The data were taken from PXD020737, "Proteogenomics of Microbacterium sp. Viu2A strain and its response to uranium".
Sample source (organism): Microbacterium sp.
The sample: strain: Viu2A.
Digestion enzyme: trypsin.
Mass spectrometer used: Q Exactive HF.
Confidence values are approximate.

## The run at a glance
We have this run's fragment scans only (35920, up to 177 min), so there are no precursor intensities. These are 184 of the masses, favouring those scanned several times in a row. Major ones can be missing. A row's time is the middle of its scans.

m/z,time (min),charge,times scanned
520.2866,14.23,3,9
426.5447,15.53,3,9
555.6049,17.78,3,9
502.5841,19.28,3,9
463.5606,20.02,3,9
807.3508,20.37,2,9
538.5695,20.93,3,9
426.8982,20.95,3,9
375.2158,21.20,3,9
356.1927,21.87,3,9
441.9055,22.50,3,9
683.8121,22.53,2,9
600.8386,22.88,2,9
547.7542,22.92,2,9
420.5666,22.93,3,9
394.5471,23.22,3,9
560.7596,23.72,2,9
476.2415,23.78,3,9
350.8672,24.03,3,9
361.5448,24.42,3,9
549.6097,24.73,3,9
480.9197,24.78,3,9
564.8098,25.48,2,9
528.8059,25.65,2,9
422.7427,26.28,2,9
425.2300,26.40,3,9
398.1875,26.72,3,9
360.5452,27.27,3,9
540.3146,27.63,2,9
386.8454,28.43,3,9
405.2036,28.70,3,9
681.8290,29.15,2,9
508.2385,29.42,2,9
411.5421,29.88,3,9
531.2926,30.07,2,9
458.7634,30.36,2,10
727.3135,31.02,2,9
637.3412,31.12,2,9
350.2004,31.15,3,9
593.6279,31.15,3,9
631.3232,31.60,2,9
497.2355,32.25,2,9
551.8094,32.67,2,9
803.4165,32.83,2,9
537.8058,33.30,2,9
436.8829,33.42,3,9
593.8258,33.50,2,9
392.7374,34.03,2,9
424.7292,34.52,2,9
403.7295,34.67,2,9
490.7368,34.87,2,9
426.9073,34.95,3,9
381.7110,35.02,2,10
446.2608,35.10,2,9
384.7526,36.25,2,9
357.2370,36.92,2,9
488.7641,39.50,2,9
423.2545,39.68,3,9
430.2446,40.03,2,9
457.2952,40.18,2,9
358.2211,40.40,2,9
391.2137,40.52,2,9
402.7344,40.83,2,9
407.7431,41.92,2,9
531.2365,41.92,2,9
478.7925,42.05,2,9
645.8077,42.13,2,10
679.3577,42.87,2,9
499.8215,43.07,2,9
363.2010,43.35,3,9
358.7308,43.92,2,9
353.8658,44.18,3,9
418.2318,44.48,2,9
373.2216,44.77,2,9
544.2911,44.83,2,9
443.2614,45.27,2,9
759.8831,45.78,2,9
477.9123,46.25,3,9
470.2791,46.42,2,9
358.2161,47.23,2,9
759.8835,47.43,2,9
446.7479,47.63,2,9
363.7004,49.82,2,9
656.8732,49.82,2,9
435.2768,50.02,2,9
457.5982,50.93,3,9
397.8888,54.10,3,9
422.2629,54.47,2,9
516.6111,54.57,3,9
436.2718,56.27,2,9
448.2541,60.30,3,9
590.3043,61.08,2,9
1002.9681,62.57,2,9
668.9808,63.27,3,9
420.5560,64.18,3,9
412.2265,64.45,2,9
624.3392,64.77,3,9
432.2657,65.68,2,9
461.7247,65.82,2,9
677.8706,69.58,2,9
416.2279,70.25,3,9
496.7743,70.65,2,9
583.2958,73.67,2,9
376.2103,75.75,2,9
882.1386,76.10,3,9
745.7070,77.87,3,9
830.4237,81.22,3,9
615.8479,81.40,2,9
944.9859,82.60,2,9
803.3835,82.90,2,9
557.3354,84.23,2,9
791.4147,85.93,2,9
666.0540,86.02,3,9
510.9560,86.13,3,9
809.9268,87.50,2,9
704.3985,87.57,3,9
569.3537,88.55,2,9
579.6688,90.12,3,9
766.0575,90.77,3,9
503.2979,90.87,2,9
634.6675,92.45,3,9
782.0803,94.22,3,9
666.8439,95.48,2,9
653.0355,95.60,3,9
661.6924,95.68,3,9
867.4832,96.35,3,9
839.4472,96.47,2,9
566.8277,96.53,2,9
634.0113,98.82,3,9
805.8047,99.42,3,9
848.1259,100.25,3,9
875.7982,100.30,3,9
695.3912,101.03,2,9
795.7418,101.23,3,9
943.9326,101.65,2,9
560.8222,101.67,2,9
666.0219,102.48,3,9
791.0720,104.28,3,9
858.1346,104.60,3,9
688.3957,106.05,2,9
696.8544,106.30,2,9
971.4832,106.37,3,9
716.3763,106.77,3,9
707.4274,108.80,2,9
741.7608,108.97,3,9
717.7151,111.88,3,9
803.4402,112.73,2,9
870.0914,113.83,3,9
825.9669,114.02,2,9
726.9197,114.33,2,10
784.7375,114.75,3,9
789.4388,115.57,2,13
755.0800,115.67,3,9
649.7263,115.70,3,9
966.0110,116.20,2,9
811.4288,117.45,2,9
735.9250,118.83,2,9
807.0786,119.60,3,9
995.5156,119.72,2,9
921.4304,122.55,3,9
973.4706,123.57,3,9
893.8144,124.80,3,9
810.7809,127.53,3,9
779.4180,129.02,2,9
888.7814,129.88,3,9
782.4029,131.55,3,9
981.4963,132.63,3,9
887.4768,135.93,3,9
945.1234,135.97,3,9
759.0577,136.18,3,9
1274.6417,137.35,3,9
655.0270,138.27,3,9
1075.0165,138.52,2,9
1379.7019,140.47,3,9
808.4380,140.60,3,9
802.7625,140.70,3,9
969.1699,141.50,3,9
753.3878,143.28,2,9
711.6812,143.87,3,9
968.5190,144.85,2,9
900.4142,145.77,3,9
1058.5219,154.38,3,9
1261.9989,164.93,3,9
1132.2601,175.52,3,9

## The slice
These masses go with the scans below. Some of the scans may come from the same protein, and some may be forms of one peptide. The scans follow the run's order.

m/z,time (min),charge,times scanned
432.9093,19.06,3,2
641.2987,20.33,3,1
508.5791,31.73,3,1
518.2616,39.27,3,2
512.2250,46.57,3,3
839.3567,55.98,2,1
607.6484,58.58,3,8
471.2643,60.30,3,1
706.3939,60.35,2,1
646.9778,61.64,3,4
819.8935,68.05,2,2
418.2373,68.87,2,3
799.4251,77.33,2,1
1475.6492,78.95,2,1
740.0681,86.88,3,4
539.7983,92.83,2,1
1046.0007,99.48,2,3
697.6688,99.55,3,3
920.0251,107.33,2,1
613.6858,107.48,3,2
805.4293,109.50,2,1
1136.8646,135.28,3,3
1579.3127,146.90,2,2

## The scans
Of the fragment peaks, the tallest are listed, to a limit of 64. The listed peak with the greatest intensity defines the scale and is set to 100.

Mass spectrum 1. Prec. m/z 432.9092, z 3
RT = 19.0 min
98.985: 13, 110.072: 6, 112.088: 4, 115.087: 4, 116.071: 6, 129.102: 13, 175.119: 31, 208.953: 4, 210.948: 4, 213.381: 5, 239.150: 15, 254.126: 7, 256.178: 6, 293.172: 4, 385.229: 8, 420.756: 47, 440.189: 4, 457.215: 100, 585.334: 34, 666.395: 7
Matched peaks: y1 175.12, y5 585.33, y5^2+ 293.17, y7^2+ 420.76, b4 457.22, b2-NH3 254.13, b4-NH3 440.19, internal-VR 256.18, imm. R-NH3 112.09
Best hit: NRADVRPAIER
P(correct): 90%

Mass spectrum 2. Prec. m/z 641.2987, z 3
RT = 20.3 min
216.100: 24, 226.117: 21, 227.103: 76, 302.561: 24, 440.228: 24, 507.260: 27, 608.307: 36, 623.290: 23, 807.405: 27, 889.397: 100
Matched peaks: y5 507.26, y6 608.31, y8 807.41, b8 889.40, b2-H2O 226.12, b2-NH3 227.10, internal-SQ 216.10
Best hit: DKVESQSDPEAQTAAAM(ox)K
P(correct): 60%

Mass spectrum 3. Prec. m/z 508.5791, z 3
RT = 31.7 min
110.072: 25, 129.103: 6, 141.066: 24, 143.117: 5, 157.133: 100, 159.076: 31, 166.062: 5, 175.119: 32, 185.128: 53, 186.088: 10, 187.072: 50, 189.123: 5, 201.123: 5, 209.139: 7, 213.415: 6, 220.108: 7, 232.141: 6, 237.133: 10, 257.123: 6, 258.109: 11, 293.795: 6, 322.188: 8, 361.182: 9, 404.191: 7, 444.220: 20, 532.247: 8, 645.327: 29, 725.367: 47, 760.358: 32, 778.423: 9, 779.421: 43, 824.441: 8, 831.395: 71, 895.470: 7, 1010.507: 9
Matched peaks: y1 175.12, y3 361.18, y7 725.37, y8 824.44, y9 895.47, y10 1010.51, b2 187.07, b3 258.11, a2 159.08, internal-ANA 257.12, imm. H 110.07
Best hit: GEANAADAVGAHVGER
P(correct): 99%
Likely also present: AIADIQNDR, charge 2, m/z 508.26; its peaks: b2 185.13, y3 404.19, y4 532.25, y6 760.36, y7 831.40

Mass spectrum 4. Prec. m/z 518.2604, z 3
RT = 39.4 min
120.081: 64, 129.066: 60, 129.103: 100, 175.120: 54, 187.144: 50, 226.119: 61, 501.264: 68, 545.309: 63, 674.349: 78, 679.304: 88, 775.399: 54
Matched peaks: y1 175.12, y4 545.31, y5 674.35, y6 775.40, b6 679.30
Best hit: GSDKYQVTEELQR
P(correct): 90%

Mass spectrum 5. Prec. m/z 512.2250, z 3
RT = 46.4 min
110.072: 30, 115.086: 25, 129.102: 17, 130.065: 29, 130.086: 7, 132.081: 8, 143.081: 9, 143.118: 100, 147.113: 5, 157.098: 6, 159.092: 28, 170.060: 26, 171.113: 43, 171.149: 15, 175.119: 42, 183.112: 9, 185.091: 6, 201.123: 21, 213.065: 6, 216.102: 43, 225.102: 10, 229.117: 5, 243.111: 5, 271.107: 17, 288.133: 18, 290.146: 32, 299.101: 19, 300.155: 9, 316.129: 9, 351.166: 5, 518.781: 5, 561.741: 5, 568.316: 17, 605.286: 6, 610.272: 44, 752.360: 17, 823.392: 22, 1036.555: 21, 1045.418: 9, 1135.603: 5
Matched peaks: y1 175.12, y2 290.15, y9^2+ 561.74, y10^2+ 610.27, b2 316.13, a2 288.13, imm. W 159.09
Best hit: WEPSMEEAERDR
P(correct): 90%

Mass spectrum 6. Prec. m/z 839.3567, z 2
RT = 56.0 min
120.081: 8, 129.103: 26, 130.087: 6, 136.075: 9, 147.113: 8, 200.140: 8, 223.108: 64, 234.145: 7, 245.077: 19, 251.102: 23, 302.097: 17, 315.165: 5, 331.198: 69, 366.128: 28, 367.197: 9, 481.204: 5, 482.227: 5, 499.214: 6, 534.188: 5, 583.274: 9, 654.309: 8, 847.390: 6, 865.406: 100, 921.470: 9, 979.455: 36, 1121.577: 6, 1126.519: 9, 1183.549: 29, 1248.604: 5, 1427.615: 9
Matched peaks: y1 147.11, y3 367.20, y4 482.23, y5 583.27, y6 654.31, y8 865.41, y9 979.46, y10 1126.52, y11 1183.55, y13 1427.62, b2 251.10, b3 366.13, y1-H2O 129.10, y1-NH3 130.09, y8-H2O 847.39, b5-H2O 534.19, a2 223.11, internal-DE 245.08, internal-DEG 302.10, internal-PNATD 499.21, imm. F 120.08, imm. Y 136.08
Best hit: SYDEGFNPNATDGYK
P(correct): 99%

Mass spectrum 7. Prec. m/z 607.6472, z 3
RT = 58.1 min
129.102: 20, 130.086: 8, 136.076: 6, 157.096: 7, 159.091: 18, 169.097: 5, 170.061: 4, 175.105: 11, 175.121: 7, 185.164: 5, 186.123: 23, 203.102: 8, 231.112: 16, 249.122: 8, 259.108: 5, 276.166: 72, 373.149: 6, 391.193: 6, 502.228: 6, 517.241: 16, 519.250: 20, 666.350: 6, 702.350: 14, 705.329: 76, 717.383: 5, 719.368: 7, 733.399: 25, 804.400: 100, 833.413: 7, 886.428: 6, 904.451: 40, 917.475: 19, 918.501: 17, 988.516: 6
Matched peaks: y1 175.12, y2 276.17, y3 391.19, y4 519.25, y5 705.33, y6 804.40, y7 917.48, y8 988.52, b2 203.10, b7 719.37, b8 833.41, b9 904.45, y4-NH3 502.23, b7-NH3 702.35, a2 175.11, internal-PA 169.10, internal-GK 186.12, internal-PAYNA 517.24, imm. Y 136.08, imm. W 159.09
Best hit: TTGKPAYNAIVWQDTR
P(correct): 99%

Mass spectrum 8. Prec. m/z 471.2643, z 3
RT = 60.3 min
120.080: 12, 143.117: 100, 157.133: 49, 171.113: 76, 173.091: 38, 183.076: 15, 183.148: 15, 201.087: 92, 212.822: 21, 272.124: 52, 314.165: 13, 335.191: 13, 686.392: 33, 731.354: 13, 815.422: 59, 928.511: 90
Matched peaks: y3 335.19, y6 686.39, y7 815.42, y8 928.51, b2 171.11, a2 143.12, internal-AE-CO 173.09, internal-AE-H2O 183.08, internal-AE 201.09, internal-AEA 272.12
Best hit: VAEAIIETLHSTK
P(correct): 90%

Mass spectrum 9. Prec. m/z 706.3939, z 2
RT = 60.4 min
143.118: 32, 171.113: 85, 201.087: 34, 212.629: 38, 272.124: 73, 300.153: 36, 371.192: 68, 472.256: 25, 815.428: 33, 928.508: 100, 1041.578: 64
The same neutral mass as scan 8, in a different charge state and at about the same time. Recurring here: scan 8's b2, y7 and y8.
Matched peaks: y4 472.26, y7 815.43, y8 928.51, y9 1041.58, b2 171.11, b3 300.15, b4 371.19, a2 143.12, internal-AE 201.09, internal-AEA 272.12
Best hit: VAEAIIETLHSTK
P(correct): 99%

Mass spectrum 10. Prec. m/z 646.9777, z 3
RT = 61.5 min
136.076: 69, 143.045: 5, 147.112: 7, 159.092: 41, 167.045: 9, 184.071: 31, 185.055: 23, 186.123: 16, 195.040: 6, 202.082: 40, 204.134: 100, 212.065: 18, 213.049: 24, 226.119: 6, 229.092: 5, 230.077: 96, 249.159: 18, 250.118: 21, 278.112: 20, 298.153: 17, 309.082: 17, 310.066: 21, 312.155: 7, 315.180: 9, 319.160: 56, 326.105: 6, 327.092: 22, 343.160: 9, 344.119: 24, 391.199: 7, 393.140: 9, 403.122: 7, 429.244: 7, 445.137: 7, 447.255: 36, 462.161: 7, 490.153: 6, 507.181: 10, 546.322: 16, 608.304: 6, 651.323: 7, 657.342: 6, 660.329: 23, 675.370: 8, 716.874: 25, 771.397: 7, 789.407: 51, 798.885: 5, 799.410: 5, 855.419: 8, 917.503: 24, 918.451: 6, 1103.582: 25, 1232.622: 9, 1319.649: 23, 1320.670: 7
Matched peaks: y1 147.11, y2 204.13, y3 319.16, y4 447.26, y5 546.32, y6 675.37, y7 789.41, y8 917.50, y9 1103.58, y10 1232.62, y11 1319.65, y11^2+ 660.33, y12^2+ 716.87, y14^2+ 855.42, b2 230.08, b3 344.12, b4 507.18, y2-H2O 186.12, y4-H2O 429.24, y7-H2O 771.40, y10-NH3^2+ 608.30, y11-H2O^2+ 651.32, b2-H2O 212.07, b2-NH3 213.05, b3-H2O 326.11, b3-NH3 327.09, b4-NH3 490.15, a2 202.08, internal-NY-CO 250.12, internal-NY 278.11, internal-WK 315.18, internal-NEV 343.16, internal-NYL 391.20, internal-DNY 393.14, imm. Y 136.08, imm. W 159.09
Best hit: NDNYLSEWKNEVKDGK
P(correct): 99%

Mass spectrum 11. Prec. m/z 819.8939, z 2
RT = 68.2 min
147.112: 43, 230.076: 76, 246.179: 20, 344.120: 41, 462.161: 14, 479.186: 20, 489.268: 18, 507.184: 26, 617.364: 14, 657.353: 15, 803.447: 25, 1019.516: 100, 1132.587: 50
Against scan 10, the neutral mass is about 300.14 Da lighter. The peaks in common include scan 10's b2, b3, b4 and y1. Moved by the same mass: scan 10's y5 to 246.18 (y2 here), y7 to 489.27 (y4 here), y8 to 617.36 (y5 here), y9 to 803.45 (y6 here), y11 to 1019.52 (y8 here).
Matched peaks: y1 147.11, y2 246.18, y4 489.27, y5 617.36, y6 803.45, y8 1019.52, y9 1132.59, b2 230.08, b3 344.12, b4 507.18, a4 479.19
Best hit: NDNYLSEWKNEVK
P(correct): 99%

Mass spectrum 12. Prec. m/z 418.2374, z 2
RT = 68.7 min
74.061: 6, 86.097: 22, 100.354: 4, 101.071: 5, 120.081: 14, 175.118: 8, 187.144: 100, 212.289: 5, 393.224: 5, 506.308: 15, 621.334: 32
Matched peaks: y1 175.12, y3 393.22, y4 506.31, y5 621.33, a1 74.06, a2 187.14, imm. L/I 86.10, imm. F 120.08
Best hit: TIDIFAR
P(correct): 99%

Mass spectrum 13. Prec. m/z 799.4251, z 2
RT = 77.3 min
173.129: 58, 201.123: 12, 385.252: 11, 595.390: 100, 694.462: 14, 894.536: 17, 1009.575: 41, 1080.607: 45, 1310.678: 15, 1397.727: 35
Matched peaks: y3 385.25, y5 595.39, y6 694.46, y8 894.54, y9 1009.58, y10 1080.61, y12 1310.68, y13 1397.73, b2 201.12, a2 173.13
Best hit: TVSTEADEAVPLPLR
P(correct): 99%

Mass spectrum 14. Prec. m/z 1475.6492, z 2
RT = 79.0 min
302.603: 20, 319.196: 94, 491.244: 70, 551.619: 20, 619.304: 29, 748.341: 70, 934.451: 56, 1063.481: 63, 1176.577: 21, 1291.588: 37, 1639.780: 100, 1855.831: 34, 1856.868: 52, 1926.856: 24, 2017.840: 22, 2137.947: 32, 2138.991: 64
Relative to scan 6, this peptide measures about 1272.58 Da heavier. Moved by the same mass: that scan's y3 to 1639.78 (y15 here), y5 to 1855.83 (y17 here), y6 to 1926.86 (y18 here), y8 to 2137.95 (y20 here).
Matched peaks: y3 319.20, y5 491.24, y6 619.30, y7 748.34, y9 934.45, y10 1063.48, y11 1176.58, y12 1291.59, y15 1639.78, y17 1855.83, y18 1926.86, y20 2137.95
Best hit: SYDEGFNPNATDGYKDIESVEQGDTAK
P(correct): 90%

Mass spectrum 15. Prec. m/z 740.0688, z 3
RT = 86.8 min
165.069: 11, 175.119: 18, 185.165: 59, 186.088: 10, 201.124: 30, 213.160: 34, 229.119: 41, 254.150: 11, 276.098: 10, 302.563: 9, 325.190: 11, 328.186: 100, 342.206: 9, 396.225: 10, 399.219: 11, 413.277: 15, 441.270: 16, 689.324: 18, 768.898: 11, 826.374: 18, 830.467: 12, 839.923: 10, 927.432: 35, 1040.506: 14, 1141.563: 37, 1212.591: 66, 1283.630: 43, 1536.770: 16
Matched peaks: -
Best hit: no peptide assigned

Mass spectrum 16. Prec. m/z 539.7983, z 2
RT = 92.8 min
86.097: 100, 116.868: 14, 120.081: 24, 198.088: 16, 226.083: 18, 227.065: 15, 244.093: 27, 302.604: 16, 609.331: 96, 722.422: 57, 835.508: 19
Matched peaks: y5 609.33, y6 722.42, y7 835.51, b2 244.09, b2-H2O 226.08, b2-NH3 227.07, imm. L/I 86.10
Best hit: QDLLAYLSR
P(correct): 90%

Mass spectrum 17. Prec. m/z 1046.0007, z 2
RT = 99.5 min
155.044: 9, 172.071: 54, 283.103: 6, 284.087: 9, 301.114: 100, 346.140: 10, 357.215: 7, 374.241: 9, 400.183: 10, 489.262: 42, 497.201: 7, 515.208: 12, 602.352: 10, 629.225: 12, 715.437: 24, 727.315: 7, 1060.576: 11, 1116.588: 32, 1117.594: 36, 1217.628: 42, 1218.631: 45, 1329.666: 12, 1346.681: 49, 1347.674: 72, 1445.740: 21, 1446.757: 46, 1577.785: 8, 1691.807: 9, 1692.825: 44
Matched peaks: y3 374.24, y4 489.26, y5 602.35, y6 715.44, y10 1116.59, y11 1217.63, y12 1346.68, y13 1445.74, y15 1691.81, b2 172.07, b3 301.11, b4 400.18, b5 515.21, y3-NH3 357.22, y12-NH3 1329.67, b2-NH3 155.04, b3-H2O 283.10, b3-NH3 284.09, b5-H2O 497.20, b6-NH3 629.23, b7-H2O 727.32, internal-VDM 346.14, y10 isotope 1117.59, y11 isotope 1218.63, y12 isotope 1347.67
Best hit: NGEVDMVETGSQELIDQVK
P(correct): 99%

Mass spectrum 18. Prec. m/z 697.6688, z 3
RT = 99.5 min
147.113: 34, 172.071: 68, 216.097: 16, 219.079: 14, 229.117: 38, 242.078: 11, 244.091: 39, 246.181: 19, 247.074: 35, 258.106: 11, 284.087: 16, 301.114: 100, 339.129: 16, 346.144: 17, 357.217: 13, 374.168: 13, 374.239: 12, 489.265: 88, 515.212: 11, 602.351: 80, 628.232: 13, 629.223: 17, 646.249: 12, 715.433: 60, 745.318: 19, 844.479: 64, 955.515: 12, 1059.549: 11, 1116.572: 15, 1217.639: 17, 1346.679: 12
Same neutral mass as scan 17, in a different charge state and at about the same time. Shared peaks include scan 17's b3, b5, y3, y4, y5, y6, y11 and y12.
Matched peaks: y1 147.11, y2 246.18, y3 374.24, y4 489.27, y5 602.35, y6 715.43, y7 844.48, y11 1217.64, y12 1346.68, b2 172.07, b3 301.11, b5 515.21, b6 646.25, b7 745.32, y3-NH3 357.22, y8-NH3 955.52, b3-NH3 284.09, b6-NH3 629.22, internal-SQ 216.10, internal-DM-CO 219.08, internal-EV 229.12, internal-DQ 244.09, internal-DM 247.07, internal-VDM 346.14, internal-TGSQ 374.17
Best hit: NGEVDMVETGSQELIDQVK
P(correct): 99%

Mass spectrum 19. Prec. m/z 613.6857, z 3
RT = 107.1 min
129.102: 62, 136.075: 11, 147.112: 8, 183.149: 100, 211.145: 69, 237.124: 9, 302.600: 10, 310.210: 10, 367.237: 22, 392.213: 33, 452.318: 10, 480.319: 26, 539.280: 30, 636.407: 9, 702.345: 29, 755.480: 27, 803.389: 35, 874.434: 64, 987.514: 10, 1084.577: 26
Matched peaks: y1 147.11, y4 392.21, y5 539.28, y6 702.35, y7 803.39, y8 874.43, y9 987.51, y10 1084.58, b7 755.48, y1-H2O 129.10, internal-PI-CO 183.15, internal-PI 211.15, internal-PIV 310.21, internal-PIVGL 480.32, imm. Y 136.08
Best hit: FKPIVGLPLATYFSGTK
P(correct): 99%

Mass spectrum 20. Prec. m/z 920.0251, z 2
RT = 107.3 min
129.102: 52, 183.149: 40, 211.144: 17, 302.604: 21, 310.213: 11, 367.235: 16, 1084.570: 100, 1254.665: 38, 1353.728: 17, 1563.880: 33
Matched peaks: y10 1084.57, y12 1254.67, y13 1353.73, y15 1563.88, y1-H2O 129.10, internal-PI-CO 183.15, internal-PI 211.14, internal-PIV 310.21, internal-PIVG 367.24
Best hit: FKPIVGLPLATYFSGTK
P(correct): 90%

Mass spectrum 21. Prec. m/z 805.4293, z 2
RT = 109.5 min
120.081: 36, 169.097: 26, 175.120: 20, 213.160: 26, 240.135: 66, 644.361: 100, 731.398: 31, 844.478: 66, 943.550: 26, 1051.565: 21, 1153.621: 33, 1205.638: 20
Matched peaks: y6 644.36, y7 731.40, y8 844.48, y9 943.55, y11 1205.64, b2-H2O 169.10, b3-H2O 240.14, internal-VL 213.16, imm. F 120.08
Best hit: VSAFDFVLSPGITEK
P(correct): 90%

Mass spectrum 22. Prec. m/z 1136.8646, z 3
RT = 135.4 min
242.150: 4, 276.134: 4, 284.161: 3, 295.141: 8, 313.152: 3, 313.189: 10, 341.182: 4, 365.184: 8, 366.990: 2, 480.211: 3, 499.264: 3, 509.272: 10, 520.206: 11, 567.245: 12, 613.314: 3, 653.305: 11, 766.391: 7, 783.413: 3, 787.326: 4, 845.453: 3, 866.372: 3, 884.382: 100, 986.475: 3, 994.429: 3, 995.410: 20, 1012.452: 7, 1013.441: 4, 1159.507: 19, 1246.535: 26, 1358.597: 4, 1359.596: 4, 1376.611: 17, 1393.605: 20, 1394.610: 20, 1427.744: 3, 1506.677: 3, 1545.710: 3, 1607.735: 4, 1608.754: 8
Matched peaks: y3 365.18, y4 480.21, y5 567.25, y7 787.33, y8 884.38, y9 1012.45, y10 1159.51, y11 1246.54, y12 1393.61, y13 1506.68, y14 1607.74, b2 242.15, b3 313.19, b4 499.26, b5 613.31, b7 783.41, b12 1376.61, y8-H2O 866.37, y9-H2O 994.43, y9-NH3 995.41, b6-NH3 653.31, b7-NH3 766.39, b9-NH3 986.48, b12-H2O 1358.60, b12-NH3 1359.60, internal-FQ 276.13, internal-PAGS 313.15, internal-PGYSD 520.21, y12 isotope 1394.61
Best hit: QIAWNGLGYEEDPAGSLTLFSFQPGYSDSMK
P(correct): 99%

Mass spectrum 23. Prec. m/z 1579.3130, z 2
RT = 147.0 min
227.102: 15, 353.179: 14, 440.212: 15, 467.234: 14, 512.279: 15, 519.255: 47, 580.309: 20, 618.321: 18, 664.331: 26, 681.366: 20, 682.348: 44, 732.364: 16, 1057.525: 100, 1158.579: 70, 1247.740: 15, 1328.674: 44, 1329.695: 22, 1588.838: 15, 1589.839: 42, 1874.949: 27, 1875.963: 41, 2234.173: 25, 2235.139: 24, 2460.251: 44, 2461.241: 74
Matched peaks: y4 519.26, y5 618.32, y6 732.36, y9 1057.53, y10 1158.58, y12 1328.67, y14 1588.84, b4-H2O 353.18, b6-H2O 580.31, b7-NH3 682.35, internal-PE 227.10, internal-PVEN 440.21
Best hit: EGLANLTPEPYVGLDLFGITPVENVGWEK
P(correct): 90%

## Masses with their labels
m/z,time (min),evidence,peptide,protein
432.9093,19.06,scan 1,NRADVRPAIER,RimK family alpha-L-glutamate ligase (A0ACD4BB04)
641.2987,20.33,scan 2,DKVESQSDPEAQTAAAM(ox)K (uncertain),"ABC transporter family substrate-binding protein (A0AAD4A024), if the peptide is right"
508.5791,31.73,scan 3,GEANAADAVGAHVGER,Cystathionine beta-synthase (A0A4Y4B6P2)
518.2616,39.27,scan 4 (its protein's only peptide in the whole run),GSDKYQVTEELQR,corA (rests on one peptide)
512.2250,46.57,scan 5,WEPSMEEAERDR,glpK
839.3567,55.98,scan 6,SYDEGFNPNATDGYK,ABC transporter family substrate-binding protein (A0AAD4A024)
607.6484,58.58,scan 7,TTGKPAYNAIVWQDTR,glpK
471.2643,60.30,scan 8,VAEAIIETLHSTK,RimK family alpha-L-glutamate ligase (A0ACD4BB04)
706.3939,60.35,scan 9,VAEAIIETLHSTK,RimK family alpha-L-glutamate ligase (A0ACD4BB04)
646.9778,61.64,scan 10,NDNYLSEWKNEVKDGK,ABC transporter family substrate-binding protein (A0AAD4A024)
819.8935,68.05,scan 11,NDNYLSEWKNEVK,ABC transporter family substrate-binding protein (A0AAD4A024)
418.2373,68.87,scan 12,TIDIFAR,Aminopeptidase (A0A4Y4BD97)
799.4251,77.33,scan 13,TVSTEADEAVPLPLR,AI-2E family transporter (A0AAD4A0B3)
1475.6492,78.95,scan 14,SYDEGFNPNATDGYKDIESVEQGDTAK,ABC transporter family substrate-binding protein (A0AAD4A024)
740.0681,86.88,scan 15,not assigned,-
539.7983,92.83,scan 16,QDLLAYLSR,Cystathionine beta-synthase (A0A4Y4B6P2)
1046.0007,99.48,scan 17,NGEVDMVETGSQELIDQVK,ABC transporter family substrate-binding protein (A0AAD4A024)
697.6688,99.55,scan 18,NGEVDMVETGSQELIDQVK,ABC transporter family substrate-binding protein (A0AAD4A024)
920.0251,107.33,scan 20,FKPIVGLPLATYFSGTK,glpK
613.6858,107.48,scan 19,FKPIVGLPLATYFSGTK,glpK
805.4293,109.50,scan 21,VSAFDFVLSPGITEK,purC
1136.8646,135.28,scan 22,QIAWNGLGYEEDPAGSLTLFSFQPGYSDSMK,ABC transporter family substrate-binding protein (A0AAD4A024)
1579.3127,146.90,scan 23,EGLANLTPEPYVGLDLFGITPVENVGWEK,ABC transporter family substrate-binding protein (A0AAD4A024)

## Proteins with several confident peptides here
- Scans 1, 8 and 9: 2 peptides of RimK family alpha-L-glutamate ligase (NMQ05_08345, A0ACD4BB04, Microbacterium maritypicum). These scans cover residues 122-132 and 159-171 of its 395 residues.
- Scans 3 and 16: 2 peptides of Cystathionine beta-synthase (MLI01_04580, A0A4Y4B6P2, Microbacterium maritypicum). These scans cover residues 417-432 and 470-478 of its 478 residues.
- Scans 5, 7, 19 and 20: 3 peptides of Glycerol kinase (glpK, A0AAD4A061, Microbacterium maritypicum). These scans cover residues 91-106, 123-139 and 472-483 of its 504 residues.
- Scans 6, 10, 11, 14, 17, 18, 22 and 23: 7 peptides of ABC transporter family substrate-binding protein (F6W70_09620, A0AAD4A024, Microbacterium maritypicum). These scans cover residues 106-121, 154-180, 275-293, 340-370 and 541-569 of its 569 residues. Scan 2 may belong here too.